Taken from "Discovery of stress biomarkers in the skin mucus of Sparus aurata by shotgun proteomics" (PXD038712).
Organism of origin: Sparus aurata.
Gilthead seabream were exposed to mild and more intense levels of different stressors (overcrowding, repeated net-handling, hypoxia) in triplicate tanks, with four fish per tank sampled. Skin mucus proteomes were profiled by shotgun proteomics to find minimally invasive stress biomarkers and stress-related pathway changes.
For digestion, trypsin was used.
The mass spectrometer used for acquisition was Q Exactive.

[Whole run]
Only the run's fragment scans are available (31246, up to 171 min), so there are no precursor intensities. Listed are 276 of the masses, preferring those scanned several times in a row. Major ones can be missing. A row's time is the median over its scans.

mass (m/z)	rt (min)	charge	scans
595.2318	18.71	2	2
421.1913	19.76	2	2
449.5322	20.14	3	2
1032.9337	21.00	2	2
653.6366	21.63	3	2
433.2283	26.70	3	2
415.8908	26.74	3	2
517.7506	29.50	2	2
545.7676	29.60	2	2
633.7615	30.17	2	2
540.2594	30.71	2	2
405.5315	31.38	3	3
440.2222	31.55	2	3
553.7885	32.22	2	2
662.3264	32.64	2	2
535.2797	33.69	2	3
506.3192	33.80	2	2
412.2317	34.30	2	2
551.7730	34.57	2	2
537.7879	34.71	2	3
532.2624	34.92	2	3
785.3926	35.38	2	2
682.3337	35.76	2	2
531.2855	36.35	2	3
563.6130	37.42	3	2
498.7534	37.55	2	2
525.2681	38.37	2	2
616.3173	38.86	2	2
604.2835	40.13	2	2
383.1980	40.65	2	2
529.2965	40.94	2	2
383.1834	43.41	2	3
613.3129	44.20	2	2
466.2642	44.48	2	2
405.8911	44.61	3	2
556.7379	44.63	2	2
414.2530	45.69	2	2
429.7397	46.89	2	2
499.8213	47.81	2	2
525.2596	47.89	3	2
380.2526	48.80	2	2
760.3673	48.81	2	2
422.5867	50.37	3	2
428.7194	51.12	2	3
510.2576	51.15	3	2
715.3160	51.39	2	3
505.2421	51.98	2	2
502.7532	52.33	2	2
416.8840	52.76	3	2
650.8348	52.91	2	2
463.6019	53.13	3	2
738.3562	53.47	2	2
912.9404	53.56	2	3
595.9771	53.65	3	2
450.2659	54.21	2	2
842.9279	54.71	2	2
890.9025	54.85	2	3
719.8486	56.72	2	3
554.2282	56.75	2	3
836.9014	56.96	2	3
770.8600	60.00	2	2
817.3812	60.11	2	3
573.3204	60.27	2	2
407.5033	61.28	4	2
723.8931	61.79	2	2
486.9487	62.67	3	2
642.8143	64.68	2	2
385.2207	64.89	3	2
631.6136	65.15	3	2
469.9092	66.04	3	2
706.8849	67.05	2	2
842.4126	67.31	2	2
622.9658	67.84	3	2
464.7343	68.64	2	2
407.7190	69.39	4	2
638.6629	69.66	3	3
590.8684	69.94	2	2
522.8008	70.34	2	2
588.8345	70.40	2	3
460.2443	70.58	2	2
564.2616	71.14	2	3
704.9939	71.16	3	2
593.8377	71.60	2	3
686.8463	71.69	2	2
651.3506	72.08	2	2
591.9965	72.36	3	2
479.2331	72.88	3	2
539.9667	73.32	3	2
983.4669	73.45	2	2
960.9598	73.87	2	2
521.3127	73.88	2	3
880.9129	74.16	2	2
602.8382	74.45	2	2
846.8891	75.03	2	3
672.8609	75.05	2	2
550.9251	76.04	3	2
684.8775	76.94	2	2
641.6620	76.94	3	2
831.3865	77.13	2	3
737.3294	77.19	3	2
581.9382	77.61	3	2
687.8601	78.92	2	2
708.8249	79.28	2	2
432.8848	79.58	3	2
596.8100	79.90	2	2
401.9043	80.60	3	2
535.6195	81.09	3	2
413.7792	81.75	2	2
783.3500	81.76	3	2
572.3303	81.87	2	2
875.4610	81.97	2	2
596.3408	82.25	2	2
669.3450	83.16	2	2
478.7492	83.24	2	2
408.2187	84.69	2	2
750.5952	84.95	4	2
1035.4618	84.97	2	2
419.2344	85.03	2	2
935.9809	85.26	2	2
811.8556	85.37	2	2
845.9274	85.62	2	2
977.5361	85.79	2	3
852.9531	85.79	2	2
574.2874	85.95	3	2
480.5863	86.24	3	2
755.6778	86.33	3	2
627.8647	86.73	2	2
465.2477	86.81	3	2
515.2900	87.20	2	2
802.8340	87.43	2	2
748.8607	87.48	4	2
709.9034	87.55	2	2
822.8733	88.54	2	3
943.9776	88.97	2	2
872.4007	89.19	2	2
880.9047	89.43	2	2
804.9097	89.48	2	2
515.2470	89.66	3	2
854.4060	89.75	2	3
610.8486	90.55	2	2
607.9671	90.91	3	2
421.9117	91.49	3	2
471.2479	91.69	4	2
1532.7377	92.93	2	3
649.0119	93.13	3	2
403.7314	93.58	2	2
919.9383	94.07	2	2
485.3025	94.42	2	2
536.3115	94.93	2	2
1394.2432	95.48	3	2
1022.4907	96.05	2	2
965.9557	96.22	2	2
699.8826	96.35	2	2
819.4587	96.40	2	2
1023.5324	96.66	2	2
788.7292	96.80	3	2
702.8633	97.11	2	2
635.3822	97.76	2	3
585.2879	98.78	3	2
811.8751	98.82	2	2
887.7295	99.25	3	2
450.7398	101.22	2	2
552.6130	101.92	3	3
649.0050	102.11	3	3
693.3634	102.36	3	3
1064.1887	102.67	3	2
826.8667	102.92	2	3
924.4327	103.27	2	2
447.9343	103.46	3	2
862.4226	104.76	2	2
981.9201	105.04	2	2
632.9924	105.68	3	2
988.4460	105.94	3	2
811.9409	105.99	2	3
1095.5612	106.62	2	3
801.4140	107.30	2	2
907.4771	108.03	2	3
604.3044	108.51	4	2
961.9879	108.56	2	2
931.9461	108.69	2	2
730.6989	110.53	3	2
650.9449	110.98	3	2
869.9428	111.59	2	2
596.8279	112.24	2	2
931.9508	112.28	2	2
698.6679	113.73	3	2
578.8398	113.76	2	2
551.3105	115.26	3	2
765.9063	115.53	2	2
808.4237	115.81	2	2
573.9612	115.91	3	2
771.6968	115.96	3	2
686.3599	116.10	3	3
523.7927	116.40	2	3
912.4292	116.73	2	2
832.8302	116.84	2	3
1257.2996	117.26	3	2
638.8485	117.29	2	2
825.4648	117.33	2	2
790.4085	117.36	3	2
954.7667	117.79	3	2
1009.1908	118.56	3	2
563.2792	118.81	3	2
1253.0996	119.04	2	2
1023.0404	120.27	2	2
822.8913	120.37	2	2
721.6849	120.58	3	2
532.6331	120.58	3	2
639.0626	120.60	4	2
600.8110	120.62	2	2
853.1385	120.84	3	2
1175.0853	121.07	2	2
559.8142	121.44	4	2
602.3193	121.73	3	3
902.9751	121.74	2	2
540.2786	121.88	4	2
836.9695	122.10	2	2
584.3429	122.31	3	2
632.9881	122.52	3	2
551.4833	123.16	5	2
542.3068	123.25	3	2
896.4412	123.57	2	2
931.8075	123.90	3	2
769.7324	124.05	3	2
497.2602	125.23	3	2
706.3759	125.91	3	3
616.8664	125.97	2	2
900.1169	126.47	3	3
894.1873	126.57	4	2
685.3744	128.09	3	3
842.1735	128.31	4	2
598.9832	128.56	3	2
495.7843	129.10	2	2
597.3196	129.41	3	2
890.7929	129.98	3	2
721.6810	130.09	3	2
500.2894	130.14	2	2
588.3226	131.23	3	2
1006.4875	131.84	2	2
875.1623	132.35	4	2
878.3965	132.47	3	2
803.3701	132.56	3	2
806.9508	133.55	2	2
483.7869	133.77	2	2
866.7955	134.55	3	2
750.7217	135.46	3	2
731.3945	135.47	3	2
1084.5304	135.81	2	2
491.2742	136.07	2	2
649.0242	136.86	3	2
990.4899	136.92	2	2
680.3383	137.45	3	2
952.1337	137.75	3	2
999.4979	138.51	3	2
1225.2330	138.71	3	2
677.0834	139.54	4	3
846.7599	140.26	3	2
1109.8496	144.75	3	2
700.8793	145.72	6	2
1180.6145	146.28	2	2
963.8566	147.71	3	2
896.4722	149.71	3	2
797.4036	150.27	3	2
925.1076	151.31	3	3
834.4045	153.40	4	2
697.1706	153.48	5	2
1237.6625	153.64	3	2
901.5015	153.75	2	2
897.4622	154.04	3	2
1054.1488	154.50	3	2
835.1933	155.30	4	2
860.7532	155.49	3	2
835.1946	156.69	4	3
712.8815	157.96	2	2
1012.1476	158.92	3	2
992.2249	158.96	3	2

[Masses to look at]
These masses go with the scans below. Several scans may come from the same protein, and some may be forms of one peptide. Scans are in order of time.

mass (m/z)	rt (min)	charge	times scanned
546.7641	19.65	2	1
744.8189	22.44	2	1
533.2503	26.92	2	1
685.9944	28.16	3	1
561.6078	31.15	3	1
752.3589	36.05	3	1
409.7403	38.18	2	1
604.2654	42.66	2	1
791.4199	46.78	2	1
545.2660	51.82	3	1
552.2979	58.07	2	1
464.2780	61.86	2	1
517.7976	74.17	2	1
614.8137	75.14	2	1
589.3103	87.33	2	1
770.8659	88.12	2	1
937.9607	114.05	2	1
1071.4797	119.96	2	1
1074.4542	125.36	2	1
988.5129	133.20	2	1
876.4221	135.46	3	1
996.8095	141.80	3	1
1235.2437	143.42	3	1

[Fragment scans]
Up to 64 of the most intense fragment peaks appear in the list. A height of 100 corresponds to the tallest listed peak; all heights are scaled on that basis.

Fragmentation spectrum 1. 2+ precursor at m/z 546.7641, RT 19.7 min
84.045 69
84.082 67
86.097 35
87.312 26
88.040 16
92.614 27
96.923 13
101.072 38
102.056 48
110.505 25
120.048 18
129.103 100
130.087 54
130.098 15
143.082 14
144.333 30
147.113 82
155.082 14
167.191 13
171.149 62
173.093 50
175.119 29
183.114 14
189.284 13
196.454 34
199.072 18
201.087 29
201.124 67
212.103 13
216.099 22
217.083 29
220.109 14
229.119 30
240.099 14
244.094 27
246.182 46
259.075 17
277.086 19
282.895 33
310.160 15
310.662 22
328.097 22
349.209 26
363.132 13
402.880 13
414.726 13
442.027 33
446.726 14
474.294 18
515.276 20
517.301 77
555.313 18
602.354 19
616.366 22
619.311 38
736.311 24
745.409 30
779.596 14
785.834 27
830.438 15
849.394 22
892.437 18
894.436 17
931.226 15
Suggested sequence: AEM(ox)EVPATTK
Assignment confidence: 99%
Next best: none
Assignments:
- immonium E-H2O, 84.045
- immonium K-NH3, 84.082
- immonium E, 102.056
- y1-H2O, 129.103
- y1-NH3, 130.087
- y1, 147.113
- a2, 173.093
- b2, 201.087
- y3, 349.209
- y8-CH4SO(2+), 414.726
- y8(2+), 446.726
- y5, 517.301
- y6, 616.366
- y7, 745.409
- y8, 892.437

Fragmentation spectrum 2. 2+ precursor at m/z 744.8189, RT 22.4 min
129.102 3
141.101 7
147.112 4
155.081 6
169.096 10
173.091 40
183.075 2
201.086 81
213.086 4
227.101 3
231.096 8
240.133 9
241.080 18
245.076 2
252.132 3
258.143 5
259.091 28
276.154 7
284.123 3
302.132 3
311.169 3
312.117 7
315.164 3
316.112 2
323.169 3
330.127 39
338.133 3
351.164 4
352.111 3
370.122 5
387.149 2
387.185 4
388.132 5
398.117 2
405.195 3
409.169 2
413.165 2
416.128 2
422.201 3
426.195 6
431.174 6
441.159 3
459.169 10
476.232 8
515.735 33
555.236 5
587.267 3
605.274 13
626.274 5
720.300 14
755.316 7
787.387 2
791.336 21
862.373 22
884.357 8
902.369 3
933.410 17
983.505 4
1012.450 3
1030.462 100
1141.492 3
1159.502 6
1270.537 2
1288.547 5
Suggested sequence: unidentified

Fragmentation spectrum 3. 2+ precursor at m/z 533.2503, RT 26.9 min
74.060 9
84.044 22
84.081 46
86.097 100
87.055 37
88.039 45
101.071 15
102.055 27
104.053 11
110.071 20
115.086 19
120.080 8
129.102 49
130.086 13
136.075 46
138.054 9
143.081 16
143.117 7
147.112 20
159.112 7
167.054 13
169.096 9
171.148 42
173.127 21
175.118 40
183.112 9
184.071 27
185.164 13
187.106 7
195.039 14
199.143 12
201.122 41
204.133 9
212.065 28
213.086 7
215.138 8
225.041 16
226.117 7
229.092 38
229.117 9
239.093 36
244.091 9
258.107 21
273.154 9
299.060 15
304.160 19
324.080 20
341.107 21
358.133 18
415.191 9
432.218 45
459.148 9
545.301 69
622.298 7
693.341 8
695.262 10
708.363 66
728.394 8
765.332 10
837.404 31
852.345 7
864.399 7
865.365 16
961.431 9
Suggested sequence: NNEYLQER
Assignment confidence: 99%
Next best: none
Assignments:
- immonium E-H2O, 84.044
- immonium L/I, 86.097
- a1, 87.055
- immonium Q, 101.071
- immonium E, 102.055
- immonium Y, 136.075
- y1, 175.118
- b2-NH3, 212.065
- b2, 229.092
- int NE, 244.091
- int QE, 258.107
- y4(2+), 273.154
- y2, 304.160
- b3-NH3, 341.107
- b3, 358.133
- y3-NH3, 415.191
- y3, 432.218
- y4, 545.301
- y5, 708.363
- y6, 837.404

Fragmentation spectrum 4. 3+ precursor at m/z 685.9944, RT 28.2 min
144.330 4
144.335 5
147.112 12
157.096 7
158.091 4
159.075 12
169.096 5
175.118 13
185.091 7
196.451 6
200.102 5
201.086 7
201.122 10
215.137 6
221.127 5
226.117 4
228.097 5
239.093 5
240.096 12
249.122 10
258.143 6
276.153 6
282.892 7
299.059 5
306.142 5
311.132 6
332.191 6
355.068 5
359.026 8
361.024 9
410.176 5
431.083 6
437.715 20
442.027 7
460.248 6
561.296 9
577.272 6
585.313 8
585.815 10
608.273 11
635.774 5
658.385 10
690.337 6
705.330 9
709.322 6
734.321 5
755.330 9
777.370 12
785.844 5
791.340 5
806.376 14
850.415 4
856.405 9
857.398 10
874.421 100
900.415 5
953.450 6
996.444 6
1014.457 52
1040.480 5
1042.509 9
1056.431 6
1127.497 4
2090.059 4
Suggested sequence: SAFTPTHSANPAPSETQGQK
Assignment confidence: 99%
Next best: none
Assignments:
- y1, 147.112
- int PS-CO, 157.096
- b2, 159.075
- int PA, 169.096
- int PS, 185.091
- int FT-CO, 221.127
- int FT, 249.122
- y2-NH3, 258.143
- b3, 306.142
- y3, 332.191
- int HSAN, 410.176
- y8(2+), 437.715
- y4, 460.248
- y5, 561.296
- int PTHSAN, 608.273
- y6, 690.337
- y7, 777.370
- y8-H2O, 856.405
- y8-NH3, 857.398
- y8, 874.421
- b9, 900.415
- b10-H2O, 996.444
- b10, 1014.457
- y10, 1042.509

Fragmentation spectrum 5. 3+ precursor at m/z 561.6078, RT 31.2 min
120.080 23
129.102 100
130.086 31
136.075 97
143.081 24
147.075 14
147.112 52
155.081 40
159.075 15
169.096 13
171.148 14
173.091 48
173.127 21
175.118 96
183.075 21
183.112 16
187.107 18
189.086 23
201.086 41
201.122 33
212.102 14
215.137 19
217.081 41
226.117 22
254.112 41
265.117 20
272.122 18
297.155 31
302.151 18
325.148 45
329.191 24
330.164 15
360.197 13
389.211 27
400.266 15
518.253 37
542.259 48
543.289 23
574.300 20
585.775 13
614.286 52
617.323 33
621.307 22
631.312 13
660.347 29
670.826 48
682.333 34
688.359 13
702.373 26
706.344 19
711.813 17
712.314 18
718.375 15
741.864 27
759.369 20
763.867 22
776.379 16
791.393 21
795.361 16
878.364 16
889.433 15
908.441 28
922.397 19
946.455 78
Suggested sequence: EAAALGSHGNSAVEVDR
Assignment confidence: 99%
Next best: none
Assignments:
- a2, 173.091
- y1, 175.118
- b2-H2O, 183.075
- b2, 201.086
- b3-H2O, 254.112
- b3, 272.122
- b4-H2O, 325.148
- y3, 389.211
- y4, 518.253
- y10(2+), 542.259
- y11(2+), 585.775
- y12(2+), 614.286
- y5, 617.323
- y13(2+), 670.826
- y6, 688.359
- y14(2+), 706.344
- y15(2+), 741.864
- y8, 889.433
- y9, 946.455

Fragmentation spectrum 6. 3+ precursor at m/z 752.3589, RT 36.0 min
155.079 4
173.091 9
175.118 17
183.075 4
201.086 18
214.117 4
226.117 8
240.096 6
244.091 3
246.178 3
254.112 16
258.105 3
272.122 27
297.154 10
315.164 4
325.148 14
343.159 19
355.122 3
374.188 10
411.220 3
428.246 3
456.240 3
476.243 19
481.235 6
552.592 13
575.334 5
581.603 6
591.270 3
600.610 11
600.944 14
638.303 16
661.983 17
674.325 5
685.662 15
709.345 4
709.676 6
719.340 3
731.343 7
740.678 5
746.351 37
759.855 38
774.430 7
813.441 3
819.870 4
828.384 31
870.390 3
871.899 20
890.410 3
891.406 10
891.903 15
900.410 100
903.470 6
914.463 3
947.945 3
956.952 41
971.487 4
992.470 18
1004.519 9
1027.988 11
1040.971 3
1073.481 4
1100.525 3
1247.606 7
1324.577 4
Relative to scan 5, this peptide measures about 572.25 Da heavier. The peaks in common include that scan's b2, b3 and y1. Moved by the same mass, divided by the ion's charge: scan 5's y10(2+) to 828.384 (y15(2+) here), y11(2+) to 871.899 (y16(2+) here), y12(2+) to 900.410 (y17(2+) here), y13(2+) to 956.952 (y18(2+) here), y14(2+) to 992.470 (y19(2+) here).
Suggested sequence: EAAALGSHGNSAVEVDRDTAER
Assignment confidence: 99%
Next best: none
Assignments:
- a2, 173.091
- y1, 175.118
- b2-H2O, 183.075
- b2, 201.086
- int AAA, 214.117
- b3-H2O, 254.112
- b3, 272.122
- a4, 315.164
- b4-H2O, 325.148
- b4, 343.159
- y6(2+), 374.188
- a5, 428.246
- b5, 456.240
- y4, 476.243
- y8(2+), 481.235
- y5, 591.270
- y19(3+), 661.983
- y12(2+), 674.325
- y20(3+), 685.662
- y21(3+), 709.345
- y21(3+)+i, 709.676
- b8-H2O, 719.340
- y13(2+), 731.343
- precursor-H2O(3+), 746.351
- y14(2+), 759.855
- y15-NH3(2+), 819.870
- y15(2+), 828.384
- y16(2+), 871.899
- b18(2+), 890.410
- y17-NH3(2+), 891.903
- y17(2+), 900.410
- y18-H2O(2+), 947.945
- y18(2+), 956.952
- y19(2+), 992.470
- y20(2+), 1027.988
- b21(2+), 1040.971
- y9-NH3, 1073.481

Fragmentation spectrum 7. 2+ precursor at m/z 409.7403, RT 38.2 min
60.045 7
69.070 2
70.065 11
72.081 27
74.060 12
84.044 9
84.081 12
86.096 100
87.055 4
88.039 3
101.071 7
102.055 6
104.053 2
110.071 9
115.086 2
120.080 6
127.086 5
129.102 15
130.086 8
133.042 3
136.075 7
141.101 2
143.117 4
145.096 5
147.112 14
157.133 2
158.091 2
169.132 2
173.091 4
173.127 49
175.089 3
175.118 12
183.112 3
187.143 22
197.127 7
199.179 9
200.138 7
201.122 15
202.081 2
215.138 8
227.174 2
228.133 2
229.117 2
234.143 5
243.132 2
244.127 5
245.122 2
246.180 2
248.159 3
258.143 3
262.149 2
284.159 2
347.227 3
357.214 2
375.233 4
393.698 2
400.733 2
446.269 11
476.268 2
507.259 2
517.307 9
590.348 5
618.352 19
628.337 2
Suggested sequence: SLTAALSR
Assignment confidence: 99%
Next best: none
Assignments:
- a1, 60.045
- immonium T, 74.060
- immonium L/I, 86.096
- int TA-CO, 145.096
- y1-NH3, 158.091
- int TA, 173.091
- a2, 173.127
- y1, 175.118
- b2-H2O, 183.112
- int LT-CO, 187.143
- int LT-H2O, 197.127
- b2, 201.122
- int LT, 215.138
- int TAA, 244.127
- y2-NH3, 245.122
- y2, 262.149
- b3-H2O, 284.159
- y7-H2O(2+), 357.214
- y3, 375.233
- precursor-H2O(2+), 400.733
- y4, 446.269
- y5, 517.307
- y6, 618.352

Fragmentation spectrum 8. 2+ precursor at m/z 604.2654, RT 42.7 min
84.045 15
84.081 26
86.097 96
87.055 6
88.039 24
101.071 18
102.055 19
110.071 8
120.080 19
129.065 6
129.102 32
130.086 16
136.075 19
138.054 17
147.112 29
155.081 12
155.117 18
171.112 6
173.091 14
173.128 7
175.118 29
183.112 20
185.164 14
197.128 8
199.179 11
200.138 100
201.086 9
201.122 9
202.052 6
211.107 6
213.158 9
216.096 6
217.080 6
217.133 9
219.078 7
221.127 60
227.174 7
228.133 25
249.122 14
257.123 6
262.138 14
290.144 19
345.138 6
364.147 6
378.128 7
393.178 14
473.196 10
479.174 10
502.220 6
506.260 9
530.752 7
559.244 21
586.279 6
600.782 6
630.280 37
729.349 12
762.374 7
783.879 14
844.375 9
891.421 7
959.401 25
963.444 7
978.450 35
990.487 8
Suggested sequence: TFDDVAGPDDR
Assignment confidence: 99%
Next best: none
Assignments:
- immonium D, 88.039
- immonium F, 120.080
- y1, 175.118
- a2, 221.127
- b2, 249.122
- y2, 290.144
- b3, 364.147
- int FDD, 378.128
- b4, 479.174
- y4, 502.220
- y5, 559.244
- y6, 630.280
- y7, 729.349
- y8, 844.375
- y9, 959.401
Probable co-eluting peptide: NLSEQQIMDK (2+, m/z 603.30): y1 147.112, b2 228.133, y2 262.138, y3 393.178, y4 506.260, y6 762.374, y7 891.421, y8 978.450

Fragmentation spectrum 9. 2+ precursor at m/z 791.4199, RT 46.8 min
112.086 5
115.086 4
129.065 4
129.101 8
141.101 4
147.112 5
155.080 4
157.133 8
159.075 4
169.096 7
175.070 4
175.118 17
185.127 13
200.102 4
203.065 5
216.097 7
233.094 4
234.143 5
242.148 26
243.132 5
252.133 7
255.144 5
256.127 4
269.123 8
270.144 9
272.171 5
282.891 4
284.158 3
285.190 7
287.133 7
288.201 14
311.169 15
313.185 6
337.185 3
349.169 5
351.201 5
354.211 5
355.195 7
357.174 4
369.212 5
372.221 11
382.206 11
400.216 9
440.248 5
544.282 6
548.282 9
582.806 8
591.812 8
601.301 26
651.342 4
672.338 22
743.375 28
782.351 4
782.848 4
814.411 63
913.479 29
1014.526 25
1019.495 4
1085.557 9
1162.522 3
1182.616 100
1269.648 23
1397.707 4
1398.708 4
Suggested sequence: LAGASPATVAAAGGGASPR
Assignment confidence: 99%
Next best: none
Assignments:
- immonium R-NH3, 112.086
- int AG, 129.065
- int PA-CO, 141.101
- a2, 157.133
- int AS, 159.075
- int PA, 169.096
- y1, 175.118
- b2, 185.127
- int AGA, 200.102
- int GAS, 216.097
- b3, 242.148
- int PAT-H2O, 252.133
- y2-NH3, 255.144
- int ASP, 256.127
- int PAT, 270.144
- y2, 272.171
- a4, 285.190
- int AGAS, 287.133
- b4, 313.185
- int SPAT, 357.174
- int PATV, 369.212
- a5, 372.221
- b5-H2O, 382.206
- b5, 400.216
- int PATVA, 440.248
- y6, 544.282
- y14-H2O(2+), 582.806
- y14(2+), 591.812
- y7, 601.301
- b8-H2O, 651.342
- y8, 672.338
- y9, 743.375
- y10, 814.411
- y11, 913.479
- y12, 1014.526
- y13, 1085.557
- y14, 1182.616
- y15, 1269.648
- y17, 1397.707
- y17+i, 1398.708

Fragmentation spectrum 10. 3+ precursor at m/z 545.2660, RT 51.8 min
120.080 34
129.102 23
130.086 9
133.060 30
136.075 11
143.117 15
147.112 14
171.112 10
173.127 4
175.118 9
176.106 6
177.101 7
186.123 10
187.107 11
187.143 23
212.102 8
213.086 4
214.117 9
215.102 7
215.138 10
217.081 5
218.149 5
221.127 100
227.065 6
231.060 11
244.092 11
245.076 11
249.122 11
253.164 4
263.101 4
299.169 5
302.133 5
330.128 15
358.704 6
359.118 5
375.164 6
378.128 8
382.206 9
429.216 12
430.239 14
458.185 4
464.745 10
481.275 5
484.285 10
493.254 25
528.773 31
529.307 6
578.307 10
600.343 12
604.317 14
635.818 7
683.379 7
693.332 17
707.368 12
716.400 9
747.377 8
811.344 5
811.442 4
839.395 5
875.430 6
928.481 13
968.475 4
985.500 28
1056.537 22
Relative to scan 8, this peptide measures about 426.26 Da heavier. Recurring here: that scan's b2. Shifted by that mass: that scan's y2 to 716.400 (y6 here), y4 to 928.481 (y8 here), y5 to 985.500 (y9 here), y6 to 1056.537 (y10 here).
Suggested sequence: TFDDVAGPDDRLNAK
Assignment confidence: 99%
Next best: none
Assignments:
- immonium F, 120.080
- y1-H2O, 129.102
- y1-NH3, 130.086
- int VA-CO, 143.117
- y1, 147.112
- int VA, 171.112
- int DV-CO, 187.107
- int PD, 213.086
- int DV, 215.102
- y2, 218.149
- a2, 221.127
- int DD, 231.060
- b2, 249.122
- int FD, 263.101
- int LNA, 299.169
- int DDV, 330.128
- y6(2+), 358.704
- int FDD, 378.128
- y8(2+), 464.745
- y9(2+), 493.254
- y10(2+), 528.773
- y11(2+), 578.307
- y12(2+), 635.818
- y13(2+), 693.332
- y6, 716.400
- y8, 928.481
- y9-NH3, 968.475
- y9, 985.500
- y10, 1056.537

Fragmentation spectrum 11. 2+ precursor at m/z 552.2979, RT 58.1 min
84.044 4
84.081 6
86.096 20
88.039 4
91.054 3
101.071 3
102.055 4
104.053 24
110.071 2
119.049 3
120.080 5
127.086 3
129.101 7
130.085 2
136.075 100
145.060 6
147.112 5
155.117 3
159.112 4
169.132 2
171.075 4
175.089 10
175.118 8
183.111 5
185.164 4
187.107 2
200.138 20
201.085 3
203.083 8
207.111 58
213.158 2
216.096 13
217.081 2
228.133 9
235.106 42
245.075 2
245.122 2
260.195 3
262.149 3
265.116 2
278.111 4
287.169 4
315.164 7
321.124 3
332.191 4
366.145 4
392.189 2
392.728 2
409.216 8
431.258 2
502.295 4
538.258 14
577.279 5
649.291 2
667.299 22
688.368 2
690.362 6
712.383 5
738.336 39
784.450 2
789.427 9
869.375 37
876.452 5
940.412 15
Suggested sequence: SGAVVLSDDLK
Assignment confidence: 90%
Next best: none
Assignments:
- immonium K-NH3, 84.081
- immonium L/I, 86.096
- immonium D, 88.039
- y1-H2O, 129.101
- y1-NH3, 130.085
- b2, 145.060
- y1, 147.112
- b3, 216.096
- y2, 260.195
- a4, 287.169
- b4, 315.164
- y5, 577.279
- y6, 690.362
- y7, 789.427
Probable co-eluting peptide: YAMAEEFSR (2+, m/z 552.24): y1 175.118, b2 235.106, y2 262.149, b3 366.145, y3 409.216, y4 538.258, y5 667.299, y6 738.336, y7 869.375, y8 940.412

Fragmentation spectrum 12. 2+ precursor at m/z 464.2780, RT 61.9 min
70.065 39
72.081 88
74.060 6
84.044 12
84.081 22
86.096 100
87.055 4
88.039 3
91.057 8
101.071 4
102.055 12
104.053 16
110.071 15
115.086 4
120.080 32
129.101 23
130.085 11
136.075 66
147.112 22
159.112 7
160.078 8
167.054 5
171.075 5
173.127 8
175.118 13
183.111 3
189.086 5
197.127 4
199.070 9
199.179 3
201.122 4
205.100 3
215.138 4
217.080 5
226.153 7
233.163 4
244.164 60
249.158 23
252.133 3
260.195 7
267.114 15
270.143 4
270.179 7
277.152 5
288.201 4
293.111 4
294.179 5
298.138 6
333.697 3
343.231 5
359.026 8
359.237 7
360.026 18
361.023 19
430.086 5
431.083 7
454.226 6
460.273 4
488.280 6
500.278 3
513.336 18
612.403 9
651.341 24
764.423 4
Suggested sequence: ESVVGLVPK
Assignment confidence: 99%
Next best: none
Assignments:
- immonium P, 70.065
- immonium V, 72.081
- immonium E-H2O, 84.044
- immonium K-NH3, 84.081
- immonium L/I, 86.096
- a1, 102.055
- y1-H2O, 129.101
- y1-NH3, 130.085
- y1, 147.112
- a2, 189.086
- int VP, 197.127
- b2-H2O, 199.070
- b2, 217.080
- y2-H2O, 226.153
- y2, 244.164
- int VGL, 270.179
- b3-H2O, 298.138
- y3, 343.231
- b5-H2O, 454.226
- y5, 513.336
- y6, 612.403

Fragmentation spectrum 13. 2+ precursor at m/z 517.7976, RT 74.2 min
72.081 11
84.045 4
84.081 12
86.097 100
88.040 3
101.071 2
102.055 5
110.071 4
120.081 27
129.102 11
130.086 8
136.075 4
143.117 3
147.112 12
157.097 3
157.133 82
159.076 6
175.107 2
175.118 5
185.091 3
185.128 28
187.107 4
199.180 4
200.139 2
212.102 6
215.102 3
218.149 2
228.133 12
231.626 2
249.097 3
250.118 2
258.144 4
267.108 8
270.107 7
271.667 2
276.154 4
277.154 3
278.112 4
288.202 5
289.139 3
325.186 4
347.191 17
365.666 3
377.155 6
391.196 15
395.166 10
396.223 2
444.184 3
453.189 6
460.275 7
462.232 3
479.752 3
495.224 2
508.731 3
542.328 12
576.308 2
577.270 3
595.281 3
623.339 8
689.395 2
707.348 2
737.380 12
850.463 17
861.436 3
Suggested sequence: AILNYIAEK
Assignment confidence: 99%
Next best: none
Assignments:
- immonium E-H2O, 84.045
- immonium K-NH3, 84.081
- immonium L/I, 86.097
- immonium E, 102.055
- y1-H2O, 129.102
- y1-NH3, 130.086
- immonium Y, 136.075
- y1, 147.112
- a2, 157.133
- b2, 185.128
- int LN-CO, 200.139
- int LN, 228.133
- int NY-CO, 250.118
- y2-H2O, 258.144
- y2, 276.154
- int YI, 277.154
- int NY, 278.112
- y3, 347.191
- int LNY, 391.196
- y4, 460.275
- int NYIA, 462.232
- y5, 623.339
- y6, 737.380
- y7, 850.463
Probable co-eluting peptide: EHQISPGDFPNLAK (3+, m/z 518.27): y2 218.149, b2 267.108, b3 395.166, y5 542.328, b5 595.281, y6 689.395

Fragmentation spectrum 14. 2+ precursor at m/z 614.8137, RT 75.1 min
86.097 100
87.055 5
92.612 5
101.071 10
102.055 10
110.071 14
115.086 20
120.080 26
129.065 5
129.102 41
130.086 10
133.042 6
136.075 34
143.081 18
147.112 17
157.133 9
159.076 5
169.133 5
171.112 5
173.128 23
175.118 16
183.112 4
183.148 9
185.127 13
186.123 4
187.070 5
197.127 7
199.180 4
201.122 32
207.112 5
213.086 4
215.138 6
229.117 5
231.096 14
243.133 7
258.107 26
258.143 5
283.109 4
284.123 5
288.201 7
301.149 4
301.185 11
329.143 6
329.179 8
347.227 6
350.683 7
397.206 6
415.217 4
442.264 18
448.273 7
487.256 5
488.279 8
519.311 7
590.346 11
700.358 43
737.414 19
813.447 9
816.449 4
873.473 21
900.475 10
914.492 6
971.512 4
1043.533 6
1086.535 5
Suggested sequence: AADAYFAATSLK
Assignment confidence: 99%
Next best: none
Assignments:
- immonium L/I, 86.097
- a2, 115.086
- immonium F, 120.080
- y1-H2O, 129.102
- y1-NH3, 130.086
- immonium Y, 136.075
- b2, 143.081
- y1, 147.112
- int AD-CO, 159.076
- int SL-CO, 173.128
- int SL-H2O, 183.112
- int AD, 187.070
- int SL, 201.122
- b3, 258.107
- a4, 301.149
- b4, 329.143
- y3, 347.227
- y4, 448.273
- y5, 519.311
- y6, 590.346
- y7, 737.414
- y8, 900.475
- y9, 971.512
- y10, 1086.535

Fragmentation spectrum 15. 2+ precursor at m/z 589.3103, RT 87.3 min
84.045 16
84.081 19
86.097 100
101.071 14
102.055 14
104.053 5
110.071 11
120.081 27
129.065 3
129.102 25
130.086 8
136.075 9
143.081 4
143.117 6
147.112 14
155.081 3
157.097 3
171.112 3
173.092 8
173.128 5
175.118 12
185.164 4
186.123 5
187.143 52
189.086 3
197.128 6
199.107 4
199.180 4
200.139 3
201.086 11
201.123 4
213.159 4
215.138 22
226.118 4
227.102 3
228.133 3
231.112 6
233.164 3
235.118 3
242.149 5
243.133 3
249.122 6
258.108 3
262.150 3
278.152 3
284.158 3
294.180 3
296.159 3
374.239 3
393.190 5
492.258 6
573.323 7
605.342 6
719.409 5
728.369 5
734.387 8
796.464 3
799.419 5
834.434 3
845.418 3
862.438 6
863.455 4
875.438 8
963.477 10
Suggested sequence: TIEDTMLNIK
Assignment confidence: 99%
Next best: none
Assignments:
- immonium E-H2O, 84.045
- immonium K-NH3, 84.081
- immonium L/I, 86.097
- immonium E, 102.055
- immonium M, 104.053
- y1-H2O, 129.102
- y1-NH3, 130.086
- y1, 147.112
- a2, 187.143
- b2-H2O, 197.128
- b2, 215.138
- y3, 374.239
- y6, 719.409
- y7, 834.434
- y8, 963.477

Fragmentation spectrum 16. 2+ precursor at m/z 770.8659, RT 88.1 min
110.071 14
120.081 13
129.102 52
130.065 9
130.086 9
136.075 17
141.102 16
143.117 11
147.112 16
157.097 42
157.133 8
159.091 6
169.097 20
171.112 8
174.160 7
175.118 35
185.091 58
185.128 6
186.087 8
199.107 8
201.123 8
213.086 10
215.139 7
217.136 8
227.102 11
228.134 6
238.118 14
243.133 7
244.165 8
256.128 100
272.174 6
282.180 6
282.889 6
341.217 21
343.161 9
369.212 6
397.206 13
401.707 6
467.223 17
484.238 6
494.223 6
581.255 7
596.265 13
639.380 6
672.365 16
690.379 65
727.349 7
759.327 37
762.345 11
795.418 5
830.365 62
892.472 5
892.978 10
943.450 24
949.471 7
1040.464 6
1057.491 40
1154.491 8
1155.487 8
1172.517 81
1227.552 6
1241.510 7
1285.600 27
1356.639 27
Suggested sequence: SPAIDNLAYEYER
Assignment confidence: 99%
Next best: none
Assignments:
- immonium Y, 136.075
- int PA-CO, 141.102
- a2, 157.097
- int AI-CO, 157.133
- int PA, 169.097
- y1, 175.118
- b2, 185.091
- int AI, 185.128
- a3, 228.134
- b3-H2O, 238.118
- b3, 256.128
- int PAI, 282.180
- a4, 341.217
- int IDN, 343.161
- b4, 369.212
- int PAID, 397.206
- y3, 467.223
- b5, 484.238
- b6-NH3, 581.255
- y4, 596.265
- y12(2+), 727.349
- y5, 759.327
- precursor-NH3(2+), 762.345
- y6, 830.365
- y7, 943.450
- y8-NH3, 1040.464
- y8, 1057.491
- y9-NH3, 1155.487
- y9, 1172.517
- y10, 1285.600
- y11, 1356.639

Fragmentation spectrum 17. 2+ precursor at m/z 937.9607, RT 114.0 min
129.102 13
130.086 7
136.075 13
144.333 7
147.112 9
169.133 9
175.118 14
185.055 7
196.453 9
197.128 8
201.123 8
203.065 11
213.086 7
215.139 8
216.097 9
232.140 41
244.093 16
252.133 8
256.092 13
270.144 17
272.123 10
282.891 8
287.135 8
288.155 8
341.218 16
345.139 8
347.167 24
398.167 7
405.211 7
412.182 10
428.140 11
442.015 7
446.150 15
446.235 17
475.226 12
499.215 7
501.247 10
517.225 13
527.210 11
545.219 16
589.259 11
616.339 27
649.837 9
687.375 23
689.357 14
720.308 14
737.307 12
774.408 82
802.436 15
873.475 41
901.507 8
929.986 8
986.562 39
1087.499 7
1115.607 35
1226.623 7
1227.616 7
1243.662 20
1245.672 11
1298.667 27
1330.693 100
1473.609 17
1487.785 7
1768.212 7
Suggested sequence: DSADGVSQELVSAGLVDGR
Assignment confidence: 99%
Next best: none
Assignments:
- y1, 175.118
- b2-H2O, 185.055
- b2, 203.065
- int SQ, 216.097
- y2, 232.140
- int ADG, 244.093
- b3-H2O, 256.092
- int DGV, 272.123
- int AGLV, 341.218
- int SQE, 345.139
- y3, 347.167
- b5-H2O, 428.140
- b5, 446.150
- y4, 446.235
- a6, 517.225
- b6-H2O, 527.210
- b6, 545.219
- y6, 616.339
- y7, 687.375
- y8, 774.408
- y9, 873.475
- y10, 986.562
- y11, 1115.607
- y12, 1243.662
- y13, 1330.693

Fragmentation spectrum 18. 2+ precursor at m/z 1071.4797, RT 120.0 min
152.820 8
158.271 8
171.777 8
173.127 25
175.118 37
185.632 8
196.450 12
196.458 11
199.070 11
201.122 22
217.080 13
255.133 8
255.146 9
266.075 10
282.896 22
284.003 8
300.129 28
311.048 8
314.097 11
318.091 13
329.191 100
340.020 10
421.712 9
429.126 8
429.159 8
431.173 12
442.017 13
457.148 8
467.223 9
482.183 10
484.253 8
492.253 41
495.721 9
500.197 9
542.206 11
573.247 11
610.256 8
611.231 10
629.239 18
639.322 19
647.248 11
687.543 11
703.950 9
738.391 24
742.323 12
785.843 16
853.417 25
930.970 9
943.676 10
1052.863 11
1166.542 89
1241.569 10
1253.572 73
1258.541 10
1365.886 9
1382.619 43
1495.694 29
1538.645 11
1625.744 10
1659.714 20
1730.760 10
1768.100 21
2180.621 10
Suggested sequence: SLDDSELESPTDDVFYPGR
Assignment confidence: 99%
Next best: none
Assignments:
- a2, 173.127
- y1, 175.118
- int SE-H2O, 199.070
- b2, 201.122
- int SE, 217.080
- int DDS, 318.091
- y3, 329.191
- int PTDD, 429.159
- b4, 431.173
- y4, 492.253
- b5-H2O, 500.197
- b6-H2O, 629.239
- y5, 639.322
- b6, 647.248
- y6, 738.391
- b7-H2O, 742.323
- y7, 853.417
- y10, 1166.542
- y11, 1253.572
- y12, 1382.619
- y13, 1495.694

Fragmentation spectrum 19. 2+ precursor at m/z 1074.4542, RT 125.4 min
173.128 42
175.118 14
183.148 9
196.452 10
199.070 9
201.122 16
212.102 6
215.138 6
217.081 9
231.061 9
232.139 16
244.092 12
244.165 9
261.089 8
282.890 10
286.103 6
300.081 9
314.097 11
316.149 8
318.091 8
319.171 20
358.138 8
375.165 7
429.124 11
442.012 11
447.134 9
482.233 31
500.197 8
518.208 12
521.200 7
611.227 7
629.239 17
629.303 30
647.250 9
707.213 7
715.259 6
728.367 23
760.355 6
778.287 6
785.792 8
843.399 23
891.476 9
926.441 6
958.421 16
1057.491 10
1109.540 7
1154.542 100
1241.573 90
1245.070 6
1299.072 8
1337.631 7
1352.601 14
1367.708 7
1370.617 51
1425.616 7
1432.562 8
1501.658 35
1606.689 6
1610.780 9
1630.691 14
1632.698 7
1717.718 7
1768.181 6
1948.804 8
Suggested sequence: SIDDSEMESPVDDVFYSGR
Assignment confidence: 99%
Next best: none
Assignments:
- a2, 173.128
- y1, 175.118
- int SE-H2O, 199.070
- b2, 201.122
- int SE, 217.081
- int DD, 231.061
- y2, 232.139
- int EM, 261.089
- int DDS-H2O, 300.081
- b3, 316.149
- int DDS, 318.091
- y3, 319.171
- int DDSE, 447.134
- y4, 482.233
- b5-H2O, 500.197
- b5, 518.208
- b6-H2O, 629.239
- y5, 629.303
- b6, 647.250
- y6, 728.367
- b7, 778.287
- y7, 843.399
- y8, 958.421
- y9, 1057.491
- y10, 1154.542
- y11, 1241.573
- y12-H2O, 1352.601
- y12, 1370.617
- y13, 1501.658
- y14, 1630.691
- y15, 1717.718

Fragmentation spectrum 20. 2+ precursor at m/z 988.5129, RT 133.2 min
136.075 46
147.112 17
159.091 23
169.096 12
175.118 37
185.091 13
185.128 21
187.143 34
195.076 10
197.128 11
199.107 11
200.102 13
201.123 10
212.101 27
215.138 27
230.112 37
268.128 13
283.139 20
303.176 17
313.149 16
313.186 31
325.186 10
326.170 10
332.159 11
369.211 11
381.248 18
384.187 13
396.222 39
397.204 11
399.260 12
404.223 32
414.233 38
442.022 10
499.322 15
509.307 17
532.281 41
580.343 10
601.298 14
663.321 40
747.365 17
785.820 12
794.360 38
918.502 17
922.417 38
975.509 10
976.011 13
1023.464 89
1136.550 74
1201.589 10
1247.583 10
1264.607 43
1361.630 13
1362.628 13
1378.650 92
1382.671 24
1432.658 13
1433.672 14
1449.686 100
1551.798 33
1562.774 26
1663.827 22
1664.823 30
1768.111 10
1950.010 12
Suggested sequence: LAQTLANQLTQMMQTQR
Assignment confidence: 90%
Next best: none
Assignments:
- y1, 175.118
- b2, 185.128
- int TL-CO, 187.143
- int TL-H2O, 197.128
- int AQ, 200.102
- int QT-H2O, 212.101
- int TL, 215.138
- int QT, 230.112
- y2, 303.176
- b3, 313.186
- b4-H2O, 396.222
- b4-NH3, 397.204
- y3, 404.223
- b4, 414.233
- b5-H2O, 509.307
- y4, 532.281
- b6-H2O, 580.343
- y5, 663.321
- y6, 794.360
- y7, 922.417
- y8, 1023.464
- y9, 1136.550
- y10-NH3, 1247.583
- y10, 1264.607
- y11-NH3, 1361.630
- y11-NH3+i, 1362.628
- y11, 1378.650
- y12-NH3, 1432.658
- y12-NH3+i, 1433.672
- y12, 1449.686
- y13, 1562.774
- y14, 1663.827
- y14+i, 1664.823

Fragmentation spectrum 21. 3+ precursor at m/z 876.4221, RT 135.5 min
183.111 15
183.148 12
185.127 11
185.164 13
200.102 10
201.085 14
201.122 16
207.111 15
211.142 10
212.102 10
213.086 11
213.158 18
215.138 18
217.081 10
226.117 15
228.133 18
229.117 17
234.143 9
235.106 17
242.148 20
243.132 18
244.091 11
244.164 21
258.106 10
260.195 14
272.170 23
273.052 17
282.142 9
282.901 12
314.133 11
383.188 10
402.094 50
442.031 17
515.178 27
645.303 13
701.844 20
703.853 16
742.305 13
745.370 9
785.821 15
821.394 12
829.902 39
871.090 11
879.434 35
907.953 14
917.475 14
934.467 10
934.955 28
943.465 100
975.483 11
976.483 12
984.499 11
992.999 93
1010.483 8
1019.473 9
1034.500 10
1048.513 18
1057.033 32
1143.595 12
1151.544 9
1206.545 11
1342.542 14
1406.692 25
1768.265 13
Suggested sequence: C(pyrocam)EELQVQVQQLQEDREELQSR
Assignment confidence: 75%
Next best: none of these (confidence 25%)
Assignments:
- int EL-CO, 215.138
- int QV, 228.133
- int LQ, 242.148
- int EL, 243.132
- int QE, 258.106
- b2, 273.052
- b3, 402.094
- b4, 515.178
- y10(2+), 645.303
- y11(2+), 701.844
- b6, 742.305
- y13-NH3(2+), 821.394
- y13(2+), 829.902
- y14(2+), 879.434
- y7, 917.475
- y15-H2O(2+), 934.467
- y15-NH3(2+), 934.955
- y15(2+), 943.465
- y16(2+), 992.999
- y17-NH3(2+), 1048.513
- y17(2+), 1057.033

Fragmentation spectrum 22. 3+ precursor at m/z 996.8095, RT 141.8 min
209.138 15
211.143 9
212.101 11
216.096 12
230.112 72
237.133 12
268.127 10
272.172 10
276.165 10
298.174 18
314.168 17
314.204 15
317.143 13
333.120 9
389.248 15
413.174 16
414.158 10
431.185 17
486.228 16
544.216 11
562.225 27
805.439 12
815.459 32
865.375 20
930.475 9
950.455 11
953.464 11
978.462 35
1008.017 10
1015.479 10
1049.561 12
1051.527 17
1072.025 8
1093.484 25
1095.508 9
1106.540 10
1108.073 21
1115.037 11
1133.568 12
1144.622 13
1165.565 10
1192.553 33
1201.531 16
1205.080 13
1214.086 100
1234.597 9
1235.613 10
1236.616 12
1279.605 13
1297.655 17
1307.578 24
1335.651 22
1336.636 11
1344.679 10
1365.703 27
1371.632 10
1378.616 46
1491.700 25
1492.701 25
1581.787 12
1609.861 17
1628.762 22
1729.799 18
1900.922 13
Suggested sequence: TQSNMPTSLEGLTHLADVDLSC(cam)NDLTR
Assignment confidence: 99%
Next best: none
Assignments:
- b2-H2O, 212.101
- int QS, 216.096
- b2, 230.112
- y2, 276.165
- b3, 317.143
- int SNM, 333.120
- y3, 389.248
- b4-H2O, 413.174
- b4-NH3, 414.158
- b4, 431.185
- b5-H2O, 544.216
- b5, 562.225
- y7, 865.375
- y17(2+), 950.455
- y8, 978.462
- y9, 1093.484
- y20(2+), 1115.037
- y21(2+), 1165.565
- y10, 1192.553
- y22-H2O(2+), 1205.080
- y22(2+), 1214.086
- y23(2+), 1279.605
- y11, 1307.578
- y24(2+), 1336.636
- y25-NH3(2+), 1371.632
- y12, 1378.616
- y13, 1491.700
- y13+i, 1492.701
- y14, 1628.762
- y15, 1729.799

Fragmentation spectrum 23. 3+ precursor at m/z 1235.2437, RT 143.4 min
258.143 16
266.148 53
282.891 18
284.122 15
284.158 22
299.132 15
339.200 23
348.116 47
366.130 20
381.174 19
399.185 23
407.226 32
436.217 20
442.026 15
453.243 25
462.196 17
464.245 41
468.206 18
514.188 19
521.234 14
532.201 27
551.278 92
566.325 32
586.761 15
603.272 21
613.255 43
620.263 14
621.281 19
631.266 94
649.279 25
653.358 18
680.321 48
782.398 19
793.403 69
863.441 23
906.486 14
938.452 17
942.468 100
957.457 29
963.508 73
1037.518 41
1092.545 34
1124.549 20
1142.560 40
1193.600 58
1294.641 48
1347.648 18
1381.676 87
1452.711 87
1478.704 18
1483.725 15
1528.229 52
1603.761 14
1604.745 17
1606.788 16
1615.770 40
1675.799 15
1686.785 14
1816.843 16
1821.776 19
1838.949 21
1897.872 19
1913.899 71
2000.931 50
Suggested sequence: DSYPSVPGALNLSESSVSPSNYASTTEGIIESGPYK
Assignment confidence: 90%
Next best: none
Assignments:
- int PSV-H2O, 266.148
- int PSV, 284.158
- int PSN, 299.132
- int PGAL, 339.200
- b3-H2O, 348.116
- b3, 366.130
- y3, 407.226
- int PGALN, 453.243
- int PSNY, 462.196
- y4, 464.245
- b5-H2O, 532.201
- y5, 551.278
- int PGALNL, 566.325
- int PSNYAS, 620.263
- a6, 621.281
- b6-H2O, 631.266
- b6, 649.279
- y6, 680.321
- y7, 793.403
- y8, 906.486
- y18(2+), 957.457
- y9, 963.508
- y10, 1092.545
- y11, 1193.600
- y12, 1294.641
- y13, 1381.676
- y14, 1452.711
- y30(2+), 1528.229
- b16, 1604.745
- y15, 1615.770
- b17-NH3, 1686.785
- y17, 1816.843
- y18, 1913.899
- y19, 2000.931

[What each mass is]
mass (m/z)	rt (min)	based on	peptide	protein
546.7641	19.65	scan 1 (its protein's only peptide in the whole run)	AEM(ox)EVPATTK	RHPN2 (rests on one peptide)
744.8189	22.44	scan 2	unknown	-
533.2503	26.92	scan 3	NNEYLQER	oxsr1
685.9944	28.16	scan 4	SAFTPTHSANPAPSETQGQK	ITSN2
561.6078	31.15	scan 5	EAAALGSHGNSAVEVDR	ATP6V1G1
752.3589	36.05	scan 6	EAAALGSHGNSAVEVDRDTAER	ATP6V1G1
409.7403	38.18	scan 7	SLTAALSR	capn12
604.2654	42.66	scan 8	TFDDVAGPDDR	capn12
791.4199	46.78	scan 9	LAGASPATVAAAGGGASPR	FLII
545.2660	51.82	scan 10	TFDDVAGPDDRLNAK	capn12
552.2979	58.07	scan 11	SGAVVLSDDLK	ARFIP1
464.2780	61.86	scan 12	ESVVGLVPK	rilp
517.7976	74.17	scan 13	AILNYIAEK	GST3
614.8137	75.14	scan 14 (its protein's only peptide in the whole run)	AADAYFAATSLK	THAP12 (rests on one peptide)
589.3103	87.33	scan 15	TIEDTMLNIK	ARFIP1
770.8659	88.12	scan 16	SPAIDNLAYEYER	TRADD
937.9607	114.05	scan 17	DSADGVSQELVSAGLVDGR	oxsr1
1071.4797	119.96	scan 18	SLDDSELESPTDDVFYPGR	a variant or close relative of NFIX
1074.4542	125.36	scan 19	SIDDSEMESPVDDVFYSGR	NFIX
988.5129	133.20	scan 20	LAQTLANQLTQMMQTQR	ARFIP1
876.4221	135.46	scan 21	C(pyrocam)EELQVQVQQLQEDREELQSR (uncertain)	rilp, if the peptide is right
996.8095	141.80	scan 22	TQSNMPTSLEGLTHLADVDLSC(cam)NDLTR	FLII
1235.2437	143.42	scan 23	DSYPSVPGALNLSESSVSPSNYASTTEGIIESGPYK	ARFIP1

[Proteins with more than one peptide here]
- Scans 3 and 17: 2 peptides of non-specific serine/threonine protein kinase (oxsr1, A0A671YA20). These scans cover residues 308-315 and 467-485 of its 535 residues.
- Scans 5 and 6: 2 peptides of V-type proton ATPase subunit G (ATP6V1G1, A0A671W205). These scans cover residues 59-80 of its 118 residues.
- Scans 7, 8 and 10: 3 peptides of Calpain 12 (capn12, A0A671VZW4). These scans cover residues 226-233 and 576-590 of its 733 residues.
- Scans 9 and 22: 2 peptides of Protein flightless-1 homolog (FLII, A0A671WMV8). These scans cover residues 211-237 and 402-420 of its 1260 residues.
- Scans 11, 15, 20 and 23: 4 peptides of ADP-ribosylation factor interacting protein 1 (arfaptin 1) (ARFIP1, A0A671XL73). These scans cover residues 164-199, 242-252, 312-328 and 383-392 of its 507 residues.
- Scans 18 and 19: 2 peptides of Nuclear factor 1 (NFIX, A0A671XQZ3) or of its close relatives.